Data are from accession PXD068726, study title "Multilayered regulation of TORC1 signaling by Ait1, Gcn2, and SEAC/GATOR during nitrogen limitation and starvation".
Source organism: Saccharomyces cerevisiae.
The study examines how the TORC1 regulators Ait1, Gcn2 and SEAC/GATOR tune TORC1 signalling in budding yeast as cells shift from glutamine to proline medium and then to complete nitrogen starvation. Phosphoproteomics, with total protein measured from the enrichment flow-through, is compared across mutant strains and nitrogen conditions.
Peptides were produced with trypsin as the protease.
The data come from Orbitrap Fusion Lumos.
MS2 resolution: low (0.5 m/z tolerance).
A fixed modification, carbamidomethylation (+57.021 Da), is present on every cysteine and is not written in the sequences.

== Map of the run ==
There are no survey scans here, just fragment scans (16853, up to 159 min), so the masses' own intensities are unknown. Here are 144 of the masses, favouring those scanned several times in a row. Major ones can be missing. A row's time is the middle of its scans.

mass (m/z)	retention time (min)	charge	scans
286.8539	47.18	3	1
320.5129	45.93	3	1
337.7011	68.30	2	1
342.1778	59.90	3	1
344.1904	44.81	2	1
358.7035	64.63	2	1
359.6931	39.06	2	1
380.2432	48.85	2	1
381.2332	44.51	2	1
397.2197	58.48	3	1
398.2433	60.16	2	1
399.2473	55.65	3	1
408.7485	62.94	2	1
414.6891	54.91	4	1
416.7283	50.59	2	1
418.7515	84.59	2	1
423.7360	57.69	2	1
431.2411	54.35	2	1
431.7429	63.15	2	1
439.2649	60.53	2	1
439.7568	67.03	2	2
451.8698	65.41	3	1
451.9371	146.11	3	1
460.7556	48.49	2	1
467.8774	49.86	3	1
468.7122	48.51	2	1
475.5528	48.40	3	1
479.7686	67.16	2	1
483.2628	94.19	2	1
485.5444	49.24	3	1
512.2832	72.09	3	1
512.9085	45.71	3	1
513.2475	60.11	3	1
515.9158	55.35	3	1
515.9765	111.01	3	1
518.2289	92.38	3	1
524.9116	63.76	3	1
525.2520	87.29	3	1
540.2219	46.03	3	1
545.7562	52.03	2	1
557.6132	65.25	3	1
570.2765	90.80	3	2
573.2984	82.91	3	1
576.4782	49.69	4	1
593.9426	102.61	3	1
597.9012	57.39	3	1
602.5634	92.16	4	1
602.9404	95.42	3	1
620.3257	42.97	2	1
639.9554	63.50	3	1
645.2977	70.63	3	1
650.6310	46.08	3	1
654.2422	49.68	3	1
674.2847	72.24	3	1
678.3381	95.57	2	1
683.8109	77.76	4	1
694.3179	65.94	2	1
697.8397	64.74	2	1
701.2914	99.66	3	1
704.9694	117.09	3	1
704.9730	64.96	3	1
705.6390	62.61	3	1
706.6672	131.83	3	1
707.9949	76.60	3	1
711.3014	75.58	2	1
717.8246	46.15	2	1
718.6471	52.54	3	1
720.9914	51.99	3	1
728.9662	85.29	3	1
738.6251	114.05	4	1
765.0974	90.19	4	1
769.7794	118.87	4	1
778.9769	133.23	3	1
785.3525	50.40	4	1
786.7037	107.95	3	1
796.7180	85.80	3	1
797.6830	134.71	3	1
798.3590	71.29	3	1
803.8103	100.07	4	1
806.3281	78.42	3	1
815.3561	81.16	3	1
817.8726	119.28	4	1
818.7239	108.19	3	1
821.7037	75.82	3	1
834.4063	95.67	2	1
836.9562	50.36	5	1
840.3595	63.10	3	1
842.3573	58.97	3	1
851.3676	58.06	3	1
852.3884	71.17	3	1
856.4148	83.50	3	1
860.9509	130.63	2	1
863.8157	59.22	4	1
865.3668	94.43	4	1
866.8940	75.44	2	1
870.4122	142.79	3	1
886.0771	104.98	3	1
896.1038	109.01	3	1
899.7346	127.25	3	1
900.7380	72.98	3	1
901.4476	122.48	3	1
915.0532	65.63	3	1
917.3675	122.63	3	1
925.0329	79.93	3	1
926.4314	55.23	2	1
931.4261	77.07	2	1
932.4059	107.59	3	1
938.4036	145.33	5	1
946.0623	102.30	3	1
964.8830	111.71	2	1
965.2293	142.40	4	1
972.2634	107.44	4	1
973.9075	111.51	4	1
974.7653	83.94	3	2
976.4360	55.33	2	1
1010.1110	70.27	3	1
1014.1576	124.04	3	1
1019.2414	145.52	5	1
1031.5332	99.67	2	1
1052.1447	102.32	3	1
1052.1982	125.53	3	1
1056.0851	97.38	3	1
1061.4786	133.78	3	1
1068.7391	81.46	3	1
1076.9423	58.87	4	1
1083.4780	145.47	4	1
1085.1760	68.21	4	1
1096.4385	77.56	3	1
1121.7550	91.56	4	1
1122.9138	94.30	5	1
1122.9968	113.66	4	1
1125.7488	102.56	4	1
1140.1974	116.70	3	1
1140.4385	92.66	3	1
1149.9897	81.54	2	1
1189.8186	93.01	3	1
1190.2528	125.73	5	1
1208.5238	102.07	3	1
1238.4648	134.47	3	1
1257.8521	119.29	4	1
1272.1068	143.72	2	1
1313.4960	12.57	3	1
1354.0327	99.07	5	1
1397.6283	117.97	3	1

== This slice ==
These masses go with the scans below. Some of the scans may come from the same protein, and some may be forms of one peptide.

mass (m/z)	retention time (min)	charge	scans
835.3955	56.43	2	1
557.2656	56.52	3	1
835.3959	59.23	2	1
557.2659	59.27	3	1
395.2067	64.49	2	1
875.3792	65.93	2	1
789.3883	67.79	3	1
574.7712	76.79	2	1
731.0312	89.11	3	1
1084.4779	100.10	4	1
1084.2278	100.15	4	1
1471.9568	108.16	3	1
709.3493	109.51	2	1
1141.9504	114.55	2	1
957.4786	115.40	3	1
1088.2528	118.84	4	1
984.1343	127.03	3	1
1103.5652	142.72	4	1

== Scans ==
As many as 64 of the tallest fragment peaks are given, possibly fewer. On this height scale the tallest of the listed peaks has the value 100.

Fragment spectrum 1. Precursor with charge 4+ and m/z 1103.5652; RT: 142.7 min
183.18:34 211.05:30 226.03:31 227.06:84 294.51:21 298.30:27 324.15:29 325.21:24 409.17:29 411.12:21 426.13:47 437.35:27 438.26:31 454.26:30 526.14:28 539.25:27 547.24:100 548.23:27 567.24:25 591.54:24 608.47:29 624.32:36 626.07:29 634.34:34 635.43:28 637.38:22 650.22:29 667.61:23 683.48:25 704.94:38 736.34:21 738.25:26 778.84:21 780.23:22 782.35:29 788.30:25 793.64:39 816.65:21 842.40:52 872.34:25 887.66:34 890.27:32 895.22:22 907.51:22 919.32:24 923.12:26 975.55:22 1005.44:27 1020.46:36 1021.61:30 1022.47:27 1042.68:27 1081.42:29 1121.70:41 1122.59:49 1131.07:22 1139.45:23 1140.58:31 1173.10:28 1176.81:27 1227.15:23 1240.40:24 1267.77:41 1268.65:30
Peak assignments: 547.24 y5, 1139.45 y10, 683.48 y12²⁺ +PE, 782.35 y14²⁺ +PT, 887.66 y16²⁺ +PL, 437.35 b4, 650.22 b6 +NV, 907.51 b8 +QE, 454.26 b8²⁺, 1020.46 b9 +L, 842.40 y8-H3PO4, 1267.77 y12-H3PO4, 211.05 b2-H2O, 409.17 a4, 1121.70 b10 or y20²⁺, 548.23 y5 iso1, 1021.61 b9 iso1
Shortlist:
#1 EVAHNVQELTPQVEAVTPLINEPEPLPTPEAQIS[Phospho]IPESSK (highly likely, 90%)
Source protein: Cruciform DNA-recognizing protein 1 (CRP1, P38845)

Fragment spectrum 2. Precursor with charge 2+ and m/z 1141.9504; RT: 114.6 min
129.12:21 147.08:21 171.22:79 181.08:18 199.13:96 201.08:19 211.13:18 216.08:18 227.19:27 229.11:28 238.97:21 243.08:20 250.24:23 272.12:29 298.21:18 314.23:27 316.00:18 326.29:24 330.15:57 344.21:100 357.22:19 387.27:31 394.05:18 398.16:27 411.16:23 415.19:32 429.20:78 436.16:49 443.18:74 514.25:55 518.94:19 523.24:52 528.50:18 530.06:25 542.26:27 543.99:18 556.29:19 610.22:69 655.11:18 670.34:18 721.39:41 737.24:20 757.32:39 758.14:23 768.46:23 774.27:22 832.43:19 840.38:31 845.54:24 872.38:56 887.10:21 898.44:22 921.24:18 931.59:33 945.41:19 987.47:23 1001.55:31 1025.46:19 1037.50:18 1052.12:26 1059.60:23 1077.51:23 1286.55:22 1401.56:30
Peak assignments: 147.08 y1 +K, 436.16 y4 +DSS, 523.24 y5 +S, 610.22 y6 +S, 757.32 y7 +F, 872.38 y8 +D, 987.47 y9 +D, 199.13 b2 +VV, 314.23 b3 +D, 429.20 b4 +D, 542.26 b5 +L, 129.12 y1-H2O, 216.08 y2-H2O, 1286.55 y12-H3PO4, 1401.56 y13-H3PO4, 181.08 b2-H2O, 411.16 b4-H2O, 171.22 a2, 514.25 a5, 758.14 y7 iso1
Shortlist:
#1 VVDDLIEDS[Phospho]DDDDFSSDSSK (almost certain, 99%)
Source protein: Fe-S cluster assembly protein DRE2 (DRE2, P36152)

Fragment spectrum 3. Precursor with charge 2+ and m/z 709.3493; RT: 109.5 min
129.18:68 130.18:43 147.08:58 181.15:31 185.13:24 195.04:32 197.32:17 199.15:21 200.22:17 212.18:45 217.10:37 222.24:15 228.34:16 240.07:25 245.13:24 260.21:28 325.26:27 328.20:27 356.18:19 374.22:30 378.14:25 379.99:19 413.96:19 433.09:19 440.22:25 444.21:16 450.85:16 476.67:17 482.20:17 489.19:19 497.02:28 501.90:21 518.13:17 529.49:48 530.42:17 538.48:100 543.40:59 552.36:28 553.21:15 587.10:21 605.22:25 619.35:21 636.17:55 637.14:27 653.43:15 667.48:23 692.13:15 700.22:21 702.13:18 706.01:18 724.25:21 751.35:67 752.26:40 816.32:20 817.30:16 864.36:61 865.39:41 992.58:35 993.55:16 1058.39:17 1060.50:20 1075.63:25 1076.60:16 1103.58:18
Peak assignments: 147.08 y1 +K, 260.21 y2 +I, 374.22 y3 +N, 489.19 y4 +D, 636.17 y5 +F, 751.35 y6 +D, 864.36 y7 +I, 992.58 y8 +K, 497.02 y8²⁺, 245.13 b2 +FP, 129.18 y1-H2O, 356.18 y3-H2O, 1075.63 y9-H3PO4, 538.48 y9-H3PO4²⁺, 328.20 b3-H3PO4, 1060.50 b9-H3PO4, 217.10 a2, 700.22 parent-H2O²⁺, 637.14 y5 iso1, 752.26 y6 iso1, 865.39 y7 iso1, 993.55 y8 iso1, 1076.60 y9-H3PO4 iso1
Shortlist:
#1 FPT[Phospho]KIDFDNIK (almost certain, 99%)
Source protein: Conserved protein (SBP1, A6ZSL6)

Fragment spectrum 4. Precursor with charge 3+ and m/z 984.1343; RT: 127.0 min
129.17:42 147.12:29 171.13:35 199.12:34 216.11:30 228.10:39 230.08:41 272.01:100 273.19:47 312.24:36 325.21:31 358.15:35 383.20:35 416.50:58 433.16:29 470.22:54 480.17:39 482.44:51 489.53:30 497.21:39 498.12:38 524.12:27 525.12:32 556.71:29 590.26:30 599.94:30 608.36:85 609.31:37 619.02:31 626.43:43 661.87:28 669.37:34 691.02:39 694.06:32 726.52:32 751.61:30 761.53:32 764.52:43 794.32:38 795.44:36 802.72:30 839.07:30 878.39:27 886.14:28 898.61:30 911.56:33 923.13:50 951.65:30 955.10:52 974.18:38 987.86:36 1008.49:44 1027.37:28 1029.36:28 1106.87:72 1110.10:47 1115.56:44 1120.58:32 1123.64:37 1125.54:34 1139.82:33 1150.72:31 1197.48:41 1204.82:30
Peak assignments: 272.01 y2 +PR, 470.22 y4 +PT, 751.61 y13²⁺, 199.12 b2 +TP, 312.24 b3 +L, 525.12 b5 +NV, 556.71 b11²⁺, 1029.36 y19-H3PO4²⁺, 171.13 a2, 626.43 b6 or y6-H3PO4, 911.56 b9 or y9-H3PO4, 1204.82 y22-H2O²⁺ or y22-NH3²⁺, 951.65 parent-H3PO4³⁺
Shortlist:
#1 TPLNVTAVDNSSHLIS[Phospho]PDVSVSS[Phospho]PTPR (less likely, 35%)
#2 TPLNVT[Phospho]AVDNSSHLISPDVSVSS[Phospho]PTPR (less likely, 10%)
#3 TPLNVTAVDNSSHLIS[Phospho]PDVS[Phospho]VSSPTPR (less likely, 10%)
#4 TPLNVTAVDNSSHLIS[Phospho]PDVSVS[Phospho]SPTPR (less likely, 5%)
Same sequence; the site is what is uncertain.
Source protein: E3 SUMO-protein ligase SIZ1 (SIZ1, Q04195), if the peptide is right

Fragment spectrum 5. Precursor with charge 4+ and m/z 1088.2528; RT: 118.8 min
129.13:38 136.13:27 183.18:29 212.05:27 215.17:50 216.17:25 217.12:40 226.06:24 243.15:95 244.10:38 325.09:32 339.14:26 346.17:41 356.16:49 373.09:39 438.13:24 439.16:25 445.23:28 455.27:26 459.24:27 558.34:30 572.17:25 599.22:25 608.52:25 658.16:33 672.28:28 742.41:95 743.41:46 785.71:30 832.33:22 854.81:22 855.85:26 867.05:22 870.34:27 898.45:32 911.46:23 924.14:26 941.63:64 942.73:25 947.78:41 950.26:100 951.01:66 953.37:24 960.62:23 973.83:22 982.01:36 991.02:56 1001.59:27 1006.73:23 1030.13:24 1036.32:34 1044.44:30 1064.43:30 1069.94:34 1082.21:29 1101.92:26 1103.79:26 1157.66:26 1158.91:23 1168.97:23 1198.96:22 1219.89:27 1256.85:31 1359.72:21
Peak assignments: 373.09 y3 +PEK, 742.41 y7, 870.34 y8 +K, 1044.44 y10 +SS, 1157.66 y11 +L, 1256.85 y12 +V, 950.26 y18²⁺, 243.15 b2 +EL, 356.16 b3 +I, 455.27 b4 +V, 129.13 y1-H2O, 215.17 a2, 136.13 imm(Y), 743.41 y7 iso1
Shortlist:
#1 ELIVSEEIPINSS[Phospho]EQES[Phospho]DYEPNNETSVLSSKPGSKPEK (less likely, 15%)
#2 ELIVSEEIPINS[Phospho]SEQES[Phospho]DYEPNNETSVLSSKPGSKPEK (less likely, 15%)
#3 ELIVSEEIPINS[Phospho]S[Phospho]EQESDYEPNNETSVLSSKPGSKPEK (less likely, 10%)
#4 ELIVSEEIPINSSEQES[Phospho]DY[Phospho]EPNNETSVLSSKPGSKPEK (less likely, 5%)
Same sequence; the site is what is uncertain.
Source protein: Regulatory protein SIR3 (SIR3, P06701), if the peptide is right

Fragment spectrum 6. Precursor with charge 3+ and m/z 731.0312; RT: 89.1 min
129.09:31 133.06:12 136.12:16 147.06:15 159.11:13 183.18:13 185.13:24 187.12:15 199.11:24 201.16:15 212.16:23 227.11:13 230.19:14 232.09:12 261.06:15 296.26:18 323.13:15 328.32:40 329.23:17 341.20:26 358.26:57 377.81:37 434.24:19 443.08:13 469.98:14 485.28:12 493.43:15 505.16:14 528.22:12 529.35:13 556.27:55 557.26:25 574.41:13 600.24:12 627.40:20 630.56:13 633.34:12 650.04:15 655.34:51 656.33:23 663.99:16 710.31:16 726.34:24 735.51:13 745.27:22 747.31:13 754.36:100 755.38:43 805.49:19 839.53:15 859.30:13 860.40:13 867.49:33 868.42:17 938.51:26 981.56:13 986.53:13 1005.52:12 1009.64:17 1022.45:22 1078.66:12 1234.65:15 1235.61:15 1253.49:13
Peak assignments: 147.06 y1 +K, 261.06 y2 +N, 358.26 y3 +P, 230.19 y4²⁺ +T, 745.27 y7 +NDG, 859.30 y8 +N, 1022.45 y9 +Y, 1253.49 y11 +AC, 627.40 y11²⁺, 443.08 b4, 556.27 b5 +I, 655.34 b6 +V, 328.32 b6²⁺, 754.36 b7 +V, 377.81 b7²⁺, 867.49 b8 +L, 434.24 b8²⁺, 938.51 b9 +A, 469.98 b9²⁺, 1009.64 b10 +A, 505.16 b10²⁺, 341.20 y3-NH3, 839.53 a8, 129.09 a1 or y1-H2O, 136.12 imm(Y), 557.26 b5 iso1, 656.33 b6 iso1, 755.38 b7 iso1, 868.42 b8 iso1
Shortlist:
#1 RGDNIVVLAACYNNDGTPNK (almost certain, 99%)
Source protein: Glutamine synthetase (GLN1, P32288)

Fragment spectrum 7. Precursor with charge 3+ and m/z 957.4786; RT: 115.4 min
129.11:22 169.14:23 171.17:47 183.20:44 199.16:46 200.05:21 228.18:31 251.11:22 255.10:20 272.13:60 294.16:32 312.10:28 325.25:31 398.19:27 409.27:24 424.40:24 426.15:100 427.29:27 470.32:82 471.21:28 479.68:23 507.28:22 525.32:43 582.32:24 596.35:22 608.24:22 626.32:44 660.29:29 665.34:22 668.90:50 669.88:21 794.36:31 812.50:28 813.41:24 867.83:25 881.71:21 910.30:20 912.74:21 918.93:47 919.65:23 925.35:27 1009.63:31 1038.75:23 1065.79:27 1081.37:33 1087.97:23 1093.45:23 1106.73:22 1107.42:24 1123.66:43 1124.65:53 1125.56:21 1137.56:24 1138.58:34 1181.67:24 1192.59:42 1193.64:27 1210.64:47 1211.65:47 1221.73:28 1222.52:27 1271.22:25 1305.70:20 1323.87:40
Peak assignments: 272.13 y2 +PR, 470.32 y4 +PT, 910.30 y8, 1009.63 y9 +V, 1124.65 y10 +D, 1221.73 y11 +P, 1087.97 y20²⁺, 199.16 b2 +TP, 312.10 b3 +L, 426.15 b4 +N, 525.32 b5 +V, 668.90 b13²⁺, 255.10 y2-NH3, 812.50 y8-H3PO4, 1107.42 y10-NH3, 1210.64 y12-H3PO4, 1271.22 y24-H2O²⁺, 294.16 b3-H2O, 409.27 b4-NH3, 507.28 b5-H2O, 608.24 b6-H2O, 1181.67 b12-H2O, 171.17 a2, 626.32 b6 or y6-H3PO4, 427.29 b4 iso1, 471.21 y4 iso1, 1125.56 y10 iso1
Shortlist:
#1 TPLNVTAVDNSSHLISPDVSVSS[Phospho]PTPR (more likely than not, 70%)
#2 TPLNVTAVDNSSHLISPDVSVS[Phospho]SPTPR (less likely, 15%)
#3 TPLNVTAVDNSSHLISPDVS[Phospho]VSSPTPR (less likely, 10%)
Same sequence; the site is what is uncertain.
Source protein: E3 SUMO-protein ligase SIZ1 (SIZ1, Q04195)

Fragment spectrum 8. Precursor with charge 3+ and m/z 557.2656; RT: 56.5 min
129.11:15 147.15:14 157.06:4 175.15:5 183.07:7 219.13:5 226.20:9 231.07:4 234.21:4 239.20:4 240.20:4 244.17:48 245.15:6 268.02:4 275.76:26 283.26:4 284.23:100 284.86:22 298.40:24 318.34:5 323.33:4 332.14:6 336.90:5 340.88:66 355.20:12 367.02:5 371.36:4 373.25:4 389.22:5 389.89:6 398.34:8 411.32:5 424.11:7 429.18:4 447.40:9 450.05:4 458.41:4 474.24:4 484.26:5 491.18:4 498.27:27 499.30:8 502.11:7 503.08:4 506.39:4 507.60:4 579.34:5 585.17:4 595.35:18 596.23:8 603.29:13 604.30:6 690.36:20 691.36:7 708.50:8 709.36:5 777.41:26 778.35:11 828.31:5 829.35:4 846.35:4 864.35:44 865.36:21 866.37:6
Peak assignments: 147.15 y1 +K, 244.17 y2 +P, 373.25 y3 +E, 603.29 y5 +TE, 690.36 y6 +S, 777.41 y7 +S, 389.22 y7²⁺, 864.35 y8 +S, 429.18 b4, 447.40 b8²⁺, 226.20 y2-H2O, 484.26 y4-H2O, 498.27 b5-H3PO4, 595.35 b6-H3PO4, 298.40 b6-H3PO4²⁺, 708.50 b7-H3PO4, 398.34 b8-H3PO4²⁺, 129.11 y1-H2O or b2²⁺, 355.20 y3-H2O or b7-H3PO4²⁺, 499.30 b5-H3PO4 iso1, 604.30 y5 iso1, 691.36 y6 iso1, 778.35 y7 iso1, 865.36 y8 iso1
Shortlist:
#1 KQTAS[Phospho]PLSSSTEEPK (highly likely, 90%)
Source protein: Cruciform DNA-recognizing protein 1 (CRP1, P38845)

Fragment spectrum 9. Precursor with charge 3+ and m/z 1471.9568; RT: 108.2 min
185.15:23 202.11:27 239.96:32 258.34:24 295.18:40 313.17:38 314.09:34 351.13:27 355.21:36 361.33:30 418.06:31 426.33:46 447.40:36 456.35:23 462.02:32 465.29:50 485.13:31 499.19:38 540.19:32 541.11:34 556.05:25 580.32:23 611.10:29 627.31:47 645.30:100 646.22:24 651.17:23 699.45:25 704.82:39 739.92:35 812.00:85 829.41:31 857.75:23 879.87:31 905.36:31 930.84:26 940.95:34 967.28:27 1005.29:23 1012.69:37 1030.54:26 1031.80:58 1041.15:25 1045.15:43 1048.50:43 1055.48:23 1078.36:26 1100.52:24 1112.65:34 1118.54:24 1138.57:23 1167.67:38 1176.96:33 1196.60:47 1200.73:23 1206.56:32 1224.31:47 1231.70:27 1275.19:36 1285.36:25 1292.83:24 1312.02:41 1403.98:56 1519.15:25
Peak assignments: 447.40 y4, 645.30 y6 +PT, 1055.48 y10, 829.41 y15²⁺, 1048.50 y19²⁺, 1519.15 y28²⁺, 202.11 b2 +SN, 418.06 b4 +ES, 1138.57 y11-H2O, 185.15 b2-NH3, 1200.73 b22-H2O²⁺
Shortlist:
#1 SNESLDDNEEEDGVT[Phospho]GTTTEDVT[Phospho]GTSREETPLAEPTNVSK (less likely, 10%)
#2 SNESLDDNEEEDGVTGT[Phospho]TTEDVT[Phospho]GTSREETPLAEPTNVSK (less likely, 10%)
#3 SNESLDDNEEEDGVTGTT[Phospho]TEDVT[Phospho]GTSREETPLAEPTNVSK (less likely, 5%)
#4 SNESLDDNEEEDGVTGTTT[Phospho]EDVT[Phospho]GTSREETPLAEPTNVSK (less likely, 5%)
Same sequence; the site is what is uncertain.
Source protein: Cruciform DNA-recognizing protein 1 (CRP1, P38845), if the peptide is right

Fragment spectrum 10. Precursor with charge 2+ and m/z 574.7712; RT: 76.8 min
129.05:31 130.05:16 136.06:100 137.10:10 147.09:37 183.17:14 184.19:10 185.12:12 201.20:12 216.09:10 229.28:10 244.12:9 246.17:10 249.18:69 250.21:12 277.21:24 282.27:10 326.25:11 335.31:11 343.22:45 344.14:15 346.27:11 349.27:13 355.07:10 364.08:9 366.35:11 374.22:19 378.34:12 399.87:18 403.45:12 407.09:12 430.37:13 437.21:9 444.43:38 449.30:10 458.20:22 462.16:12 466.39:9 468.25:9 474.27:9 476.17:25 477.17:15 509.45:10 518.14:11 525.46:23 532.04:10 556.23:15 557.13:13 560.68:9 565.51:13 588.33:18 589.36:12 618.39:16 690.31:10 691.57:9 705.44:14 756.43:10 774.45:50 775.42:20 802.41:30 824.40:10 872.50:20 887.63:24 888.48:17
Peak assignments: 147.09 y1 +K, 246.17 y2 +V, 343.22 y3 +P, 444.43 y4 +T, 872.50 y8, 277.21 b2 +YL, 129.05 y1-H2O, 229.28 y2-NH3, 326.25 y3-NH3, 774.45 y8-H3PO4, 887.63 y9-H3PO4, 346.27 b3-H3PO4, 249.18 a2, 618.39 y6 or b5, 705.44 y7 or b6, 775.42 y8-H3PO4 iso1, 888.48 y9-H3PO4 iso1
Shortlist:
#1 YLS[Phospho]SSSTPVK (about even, 60%)
#2 YLSS[Phospho]SSTPVK (less likely, 35%)
Same sequence; the site is what is uncertain.
Source protein: Bud emergence protein 1 (BEM1, P29366)

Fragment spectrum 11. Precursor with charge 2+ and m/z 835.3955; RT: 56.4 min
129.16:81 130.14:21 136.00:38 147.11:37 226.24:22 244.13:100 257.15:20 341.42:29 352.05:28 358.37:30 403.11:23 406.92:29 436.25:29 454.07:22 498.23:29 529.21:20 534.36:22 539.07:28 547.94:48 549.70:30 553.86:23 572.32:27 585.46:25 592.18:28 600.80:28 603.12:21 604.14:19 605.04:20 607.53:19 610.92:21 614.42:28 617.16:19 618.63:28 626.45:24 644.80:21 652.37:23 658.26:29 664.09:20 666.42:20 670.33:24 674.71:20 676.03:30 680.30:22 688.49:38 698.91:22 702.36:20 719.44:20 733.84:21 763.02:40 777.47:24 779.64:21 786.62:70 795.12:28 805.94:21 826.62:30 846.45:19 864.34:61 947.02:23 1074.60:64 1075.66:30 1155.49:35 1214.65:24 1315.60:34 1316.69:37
Same neutral mass as scan 8, in a different charge state and at about the same time. Recurring here: scan 8's y1, y2, y7 and y8.
Peak assignments: 147.11 y1 +K, 244.13 y2 +P, 777.47 y7, 864.34 y8 +S, 1074.60 y10 +PL, 257.15 b2 +KQ, 534.36 b10²⁺, 129.16 y1-H2O, 226.24 y2-H2O, 572.32 y11-H3PO4²⁺, 1214.65 y12-H3PO4, 1315.60 y13-H3PO4, 498.23 b5-H3PO4, 786.62 parent-H3PO4²⁺, 826.62 parent-H2O²⁺, 1075.66 y10 iso1
Shortlist:
#1 KQTAS[Phospho]PLSSSTEEPK (almost certain, 98%)
Source protein: Cruciform DNA-recognizing protein 1 (CRP1, P38845)

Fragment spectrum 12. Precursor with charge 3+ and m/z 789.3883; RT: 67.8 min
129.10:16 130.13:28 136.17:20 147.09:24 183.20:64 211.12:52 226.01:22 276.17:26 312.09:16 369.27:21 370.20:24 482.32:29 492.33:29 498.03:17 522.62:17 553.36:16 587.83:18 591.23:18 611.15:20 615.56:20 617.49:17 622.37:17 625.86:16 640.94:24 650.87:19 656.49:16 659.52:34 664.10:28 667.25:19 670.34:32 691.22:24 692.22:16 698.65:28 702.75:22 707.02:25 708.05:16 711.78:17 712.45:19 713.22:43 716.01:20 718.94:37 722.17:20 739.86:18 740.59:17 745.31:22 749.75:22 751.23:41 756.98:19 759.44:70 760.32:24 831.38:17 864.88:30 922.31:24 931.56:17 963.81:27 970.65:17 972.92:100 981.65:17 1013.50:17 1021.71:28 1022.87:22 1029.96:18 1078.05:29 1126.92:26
Peak assignments: 147.09 y1 +K, 276.17 y2 +E, 492.33 y4 +SE, 591.23 y5 +V, 759.44 y7 +PA, 1021.71 y18²⁺, 1078.05 y19²⁺ +L, 211.12 b2 +LP, 656.49 b12²⁺, 129.10 y1-H2O, 130.13 y1-NH3, 183.20 a2, 718.94 y19³⁺ or y20-H3PO4³⁺, 760.32 y7 iso1
Shortlist:
#1 LPLTDEQTAEGRKS[Phospho]PAVSEEK via the M+1 peak (highly likely, 95%)
Source protein: Cruciform DNA-recognizing protein 1 (CRP1, P38845)

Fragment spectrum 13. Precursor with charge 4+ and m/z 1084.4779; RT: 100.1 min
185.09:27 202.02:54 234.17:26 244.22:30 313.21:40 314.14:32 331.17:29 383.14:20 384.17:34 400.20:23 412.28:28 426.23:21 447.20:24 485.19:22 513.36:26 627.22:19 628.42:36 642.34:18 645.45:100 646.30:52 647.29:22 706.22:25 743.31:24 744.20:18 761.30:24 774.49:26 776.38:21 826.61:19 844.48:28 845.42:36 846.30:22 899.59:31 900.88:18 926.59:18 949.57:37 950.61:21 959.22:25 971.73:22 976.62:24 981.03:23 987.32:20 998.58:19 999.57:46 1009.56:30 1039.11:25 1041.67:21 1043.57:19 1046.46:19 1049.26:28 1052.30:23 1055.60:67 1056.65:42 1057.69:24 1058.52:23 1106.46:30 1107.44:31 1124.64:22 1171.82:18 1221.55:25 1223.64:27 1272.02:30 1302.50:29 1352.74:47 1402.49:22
Peak assignments: 234.17 y2 +SK, 447.20 y4 +NV, 645.45 y6 +PT, 774.49 y7 +E, 845.42 y8 +A, 1055.60 y10 +PL, 1106.46 y20²⁺, 1221.55 y22²⁺ +TE, 1272.02 y23²⁺ +T, 900.88 y25³⁺ +GT, 202.02 b2 +SN, 331.17 b3 +E, 761.30 b7, 899.59 y17-H3PO4²⁺, 185.09 b2-NH3, 313.21 b3-H2O, 400.20 b4-H2O, 743.31 b7-H2O, 987.32 b9-NH3, 846.30 y8 iso1, 1056.65 y10 iso1
Shortlist:
#1 SNESLDDNEEEDGVTGTTTEDVTGTSREET[Phospho]PLAEPTNVSK via the M+1 peak (about even, 55%)
#2 SNESLDDNEEEDGVTGTTTEDVTGTS[Phospho]REETPLAEPTNVSK via the M+1 peak (less likely, 15%)
#3 SNESLDDNEEEDGVTGTTTEDVTGT[Phospho]SREETPLAEPTNVSK via the M+1 peak (less likely, 10%)
Same sequence; the site is what is uncertain.
Source protein: Cruciform DNA-recognizing protein 1 (CRP1, P38845)

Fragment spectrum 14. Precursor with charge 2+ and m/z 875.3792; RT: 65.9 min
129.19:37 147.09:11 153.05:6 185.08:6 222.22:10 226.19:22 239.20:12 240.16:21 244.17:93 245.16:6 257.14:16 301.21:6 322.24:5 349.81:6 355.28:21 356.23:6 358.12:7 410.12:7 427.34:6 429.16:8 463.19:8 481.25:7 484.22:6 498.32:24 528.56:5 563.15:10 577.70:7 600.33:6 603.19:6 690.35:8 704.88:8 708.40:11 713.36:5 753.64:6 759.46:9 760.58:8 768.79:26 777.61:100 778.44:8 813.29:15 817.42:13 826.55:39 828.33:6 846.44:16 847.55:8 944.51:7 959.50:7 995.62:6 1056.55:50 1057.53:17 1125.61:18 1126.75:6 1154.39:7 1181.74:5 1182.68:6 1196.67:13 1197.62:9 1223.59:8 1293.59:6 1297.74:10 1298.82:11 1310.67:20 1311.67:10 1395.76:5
Against scan 11, the neutral mass is about 79.97 Da heavier. Recurring here: that scan's b2, y1, y2 and y7. Shifted by that mass: that scan's y8 to 944.51, y10 to 1154.39.
Peak assignments: 147.09 y1 +K, 244.17 y2 +P, 603.19 y5 +TEE, 690.35 y6 +S, 777.61 y7 +S, 944.51 y8 +S[Phospho], 1154.39 y10 +PL, 577.70 y10²⁺, 257.14 b2 +KQ, 358.12 b3 +T, 429.16 b4 +A, 129.19 y1-H2O, 226.19 y2-H2O, 484.22 y4-H2O, 846.44 y8-H3PO4, 959.50 y9-H3PO4, 1056.55 y10-H3PO4, 1223.59 y11-H3PO4, 239.20 b2-H2O, 240.16 b2-NH3, 498.32 b5-H3PO4, 708.40 b7-H3PO4, 704.88 b13-H3PO4²⁺, 826.55 parent-H3PO4²⁺, 847.55 y8-H3PO4 iso1
Shortlist:
#1 KQTAS[Phospho]PLS[Phospho]SSTEEPK (more likely than not, 65%)
#2 KQTAS[Phospho]PLSS[Phospho]STEEPK (less likely, 30%)
#3 KQTAS[Phospho]PLSSS[Phospho]TEEPK (less likely, 5%)
Same sequence; the site is what is uncertain.
Source protein: Cruciform DNA-recognizing protein 1 (CRP1, P38845)

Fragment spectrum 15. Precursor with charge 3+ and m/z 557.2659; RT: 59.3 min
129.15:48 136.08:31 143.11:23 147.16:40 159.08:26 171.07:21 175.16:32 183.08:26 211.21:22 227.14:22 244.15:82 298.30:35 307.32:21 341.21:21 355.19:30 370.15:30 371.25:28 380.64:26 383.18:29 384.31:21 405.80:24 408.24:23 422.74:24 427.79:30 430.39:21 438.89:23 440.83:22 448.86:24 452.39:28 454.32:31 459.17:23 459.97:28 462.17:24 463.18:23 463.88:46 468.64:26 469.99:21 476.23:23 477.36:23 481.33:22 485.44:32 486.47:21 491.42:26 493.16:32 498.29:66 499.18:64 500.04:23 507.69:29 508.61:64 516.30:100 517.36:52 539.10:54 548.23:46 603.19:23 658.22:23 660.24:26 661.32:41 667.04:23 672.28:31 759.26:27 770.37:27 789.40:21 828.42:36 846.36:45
The same precursor as scan 8, but 3 min later. A modification may sit on another residue here, which would move the fragments between the two sites. Shared peaks include scan 8's y1, y2 and y5.
Peak assignments: 147.16 y1 +K, 244.15 y2 +P, 603.19 y5 +TEE, 770.37 y6 +S[Phospho], 516.30 b5, 307.32 b6²⁺ +P, 227.14 y2-NH3, 672.28 y6-H3PO4, 341.21 b3-NH3, 498.29 b5-H2O, 485.44 b10-H3PO4²⁺, 129.15 y1-H2O or b2²⁺
Shortlist:
#1 KQTASPLSSS[Phospho]TEEPK (about even, 55%)
#2 KQTASPLSS[Phospho]STEEPK (less likely, 20%)
#3 KQTASPLSSST[Phospho]EEPK (less likely, 10%)
#4 KQTASPLS[Phospho]SSTEEPK (less likely, 10%)
Same sequence; the site is what is uncertain.
Source protein: Cruciform DNA-recognizing protein 1 (CRP1, P38845)

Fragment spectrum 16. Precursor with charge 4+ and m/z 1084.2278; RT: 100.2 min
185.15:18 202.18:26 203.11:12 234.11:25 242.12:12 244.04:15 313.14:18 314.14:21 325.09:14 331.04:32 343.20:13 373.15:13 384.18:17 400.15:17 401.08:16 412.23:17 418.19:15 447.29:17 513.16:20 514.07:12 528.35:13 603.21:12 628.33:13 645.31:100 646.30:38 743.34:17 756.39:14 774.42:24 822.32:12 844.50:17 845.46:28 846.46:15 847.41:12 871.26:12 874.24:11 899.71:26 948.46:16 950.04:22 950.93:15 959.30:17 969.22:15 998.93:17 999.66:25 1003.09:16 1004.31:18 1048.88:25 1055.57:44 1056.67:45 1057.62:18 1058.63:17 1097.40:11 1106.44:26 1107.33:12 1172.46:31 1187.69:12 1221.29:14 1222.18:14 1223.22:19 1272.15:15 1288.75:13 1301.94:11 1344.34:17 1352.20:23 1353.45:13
Peak assignments: 234.11 y2 +SK, 447.29 y4 +NV, 645.31 y6 +PT, 774.42 y7 +E, 845.46 y8 +A, 1055.57 y10 +PL, 528.35 y10²⁺, 948.46 y17²⁺, 998.93 y18²⁺ +T, 1221.29 y22²⁺, 202.18 b2 +SN, 331.04 b3 +E, 418.19 b4 +S, 1004.31 b9, 756.39 y7-H2O, 1172.46 y22-H3PO4²⁺, 1352.20 y26-H3PO4²⁺, 313.14 b3-H2O, 314.14 b3-NH3, 400.15 b4-H2O, 513.16 b5-H2O, 743.34 b7-H2O, 628.33 y6-NH3 or b6-H2O, 846.46 y8 iso1
Shortlist:
#1 SNESLDDNEEEDGVTGTTTEDVTGTSREET[Phospho]PLAEPTNVSK (about even, 50%)
#2 SNESLDDNEEEDGVTGTTTEDVTGTS[Phospho]REETPLAEPTNVSK (less likely, 30%)
#3 SNESLDDNEEEDGVTGTTTEDVTGT[Phospho]SREETPLAEPTNVSK (less likely, 20%)
Same sequence; the site is what is uncertain.
Source protein: Cruciform DNA-recognizing protein 1 (CRP1, P38845)

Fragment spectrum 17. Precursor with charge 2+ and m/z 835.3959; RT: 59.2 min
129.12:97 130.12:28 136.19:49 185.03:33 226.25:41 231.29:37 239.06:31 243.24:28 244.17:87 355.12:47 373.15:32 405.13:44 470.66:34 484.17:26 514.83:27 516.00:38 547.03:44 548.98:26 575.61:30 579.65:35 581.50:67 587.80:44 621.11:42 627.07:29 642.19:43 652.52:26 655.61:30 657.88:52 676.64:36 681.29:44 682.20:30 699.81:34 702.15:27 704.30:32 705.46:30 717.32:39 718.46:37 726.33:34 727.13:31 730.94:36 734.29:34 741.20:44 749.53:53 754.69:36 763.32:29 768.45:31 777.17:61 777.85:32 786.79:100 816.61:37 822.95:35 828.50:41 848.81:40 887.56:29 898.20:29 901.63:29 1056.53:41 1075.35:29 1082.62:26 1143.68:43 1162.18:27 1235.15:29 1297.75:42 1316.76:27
The same neutral mass as scan 8, at another charge, but 3 min later. A modification may sit on another residue here, which would move the fragments between the two sites. Shared peaks include scan 8's y2, y3 and y7.
Peak assignments: 244.17 y2 +PK, 373.15 y3 +E, 777.17 y7, 621.11 y11²⁺, 516.00 b5, 726.33 b7 +PL, 129.12 y1-H2O, 484.17 y4-H2O, 1056.53 y10-H3PO4, 239.06 b2-H2O, 786.79 parent-H3PO4²⁺
Shortlist:
#1 KQTASPLS[Phospho]SSTEEPK (about even, 60%)
#2 KQTASPLSSST[Phospho]EEPK (less likely, 15%)
#3 KQTASPLSS[Phospho]STEEPK (less likely, 15%)
#4 KQTASPLSSS[Phospho]TEEPK (less likely, 10%)
Same sequence; the site is what is uncertain.
Source protein: Cruciform DNA-recognizing protein 1 (CRP1, P38845)

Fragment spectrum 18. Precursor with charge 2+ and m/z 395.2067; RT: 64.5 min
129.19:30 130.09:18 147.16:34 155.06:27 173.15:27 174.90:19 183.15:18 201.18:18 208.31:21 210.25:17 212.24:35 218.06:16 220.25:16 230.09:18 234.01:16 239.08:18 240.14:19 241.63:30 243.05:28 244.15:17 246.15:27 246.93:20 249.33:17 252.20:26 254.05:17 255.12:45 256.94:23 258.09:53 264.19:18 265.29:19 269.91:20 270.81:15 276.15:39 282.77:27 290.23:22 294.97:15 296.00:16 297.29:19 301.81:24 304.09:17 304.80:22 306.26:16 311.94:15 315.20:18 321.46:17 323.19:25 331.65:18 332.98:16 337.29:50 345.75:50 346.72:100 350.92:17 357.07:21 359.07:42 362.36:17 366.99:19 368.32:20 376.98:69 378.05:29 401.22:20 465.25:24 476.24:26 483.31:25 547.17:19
Peak assignments: 147.16 y1 +K, 276.15 y2 +E, 476.24 y4 +EA, 201.18 b2 +EA, 183.15 b2-H2O, 173.15 a2
Shortlist:
#1 EALEAEK (about even, 40%)
#2 [Acetyl]-AEASIEK (less likely, 10%)
The evidence is split between these peptides.

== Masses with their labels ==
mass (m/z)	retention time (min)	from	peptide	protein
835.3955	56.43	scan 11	KQTAS[Phospho]PLSSSTEEPK	CRP1
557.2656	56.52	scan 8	KQTAS[Phospho]PLSSSTEEPK	CRP1
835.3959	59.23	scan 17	KQTASPLS[Phospho]SSTEEPK (site uncertain)	CRP1
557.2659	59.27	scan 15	KQTASPLSSS[Phospho]TEEPK (site uncertain)	CRP1
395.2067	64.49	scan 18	EALEAEK (only a guess)	-
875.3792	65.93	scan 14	KQTAS[Phospho]PLS[Phospho]SSTEEPK (site uncertain)	CRP1
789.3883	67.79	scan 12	LPLTDEQTAEGRKS[Phospho]PAVSEEK via the M+1 peak	CRP1
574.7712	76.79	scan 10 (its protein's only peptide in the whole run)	YLS[Phospho]SSSTPVK (site uncertain)	BEM1 (rests on one peptide)
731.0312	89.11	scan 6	RGDNIVVLAACYNNDGTPNK	GLN1
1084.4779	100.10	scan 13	SNESLDDNEEEDGVTGTTTEDVTGTSREET[Phospho]PLAEPTNVSK via the M+1 peak (site uncertain)	CRP1
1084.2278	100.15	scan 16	SNESLDDNEEEDGVTGTTTEDVTGTSREET[Phospho]PLAEPTNVSK (site uncertain)	CRP1
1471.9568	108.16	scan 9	SNESLDDNEEEDGVT[Phospho]GTTTEDVT[Phospho]GTSREETPLAEPTNVSK (only a guess)	CRP1, if the peptide is right
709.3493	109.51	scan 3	FPT[Phospho]KIDFDNIK	SBP1
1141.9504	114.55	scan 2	VVDDLIEDS[Phospho]DDDDFSSDSSK	DRE2
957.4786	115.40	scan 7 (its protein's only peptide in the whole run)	TPLNVTAVDNSSHLISPDVSVSS[Phospho]PTPR (site uncertain)	SIZ1 (rests on one peptide)
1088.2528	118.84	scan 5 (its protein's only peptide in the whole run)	ELIVSEEIPINSS[Phospho]EQES[Phospho]DYEPNNETSVLSSKPGSKPEK (only a guess)	SIR3, if the peptide is right (rests on one peptide)
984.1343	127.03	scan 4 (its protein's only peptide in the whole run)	TPLNVTAVDNSSHLIS[Phospho]PDVSVSS[Phospho]PTPR (only a guess)	SIZ1, if the peptide is right (rests on one peptide)
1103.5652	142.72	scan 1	EVAHNVQELTPQVEAVTPLINEPEPLPTPEAQIS[Phospho]IPESSK	CRP1

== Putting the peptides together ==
- Scans 1, 8, 11, 12, 13, 14, 15, 16 and 17: 4 peptides of Cruciform DNA-recognizing protein 1 (CRP1, P38845). These scans cover residues 153-192, 286-325, 377-397 and 436-450 of its 465 residues. Scan 9 may belong here too.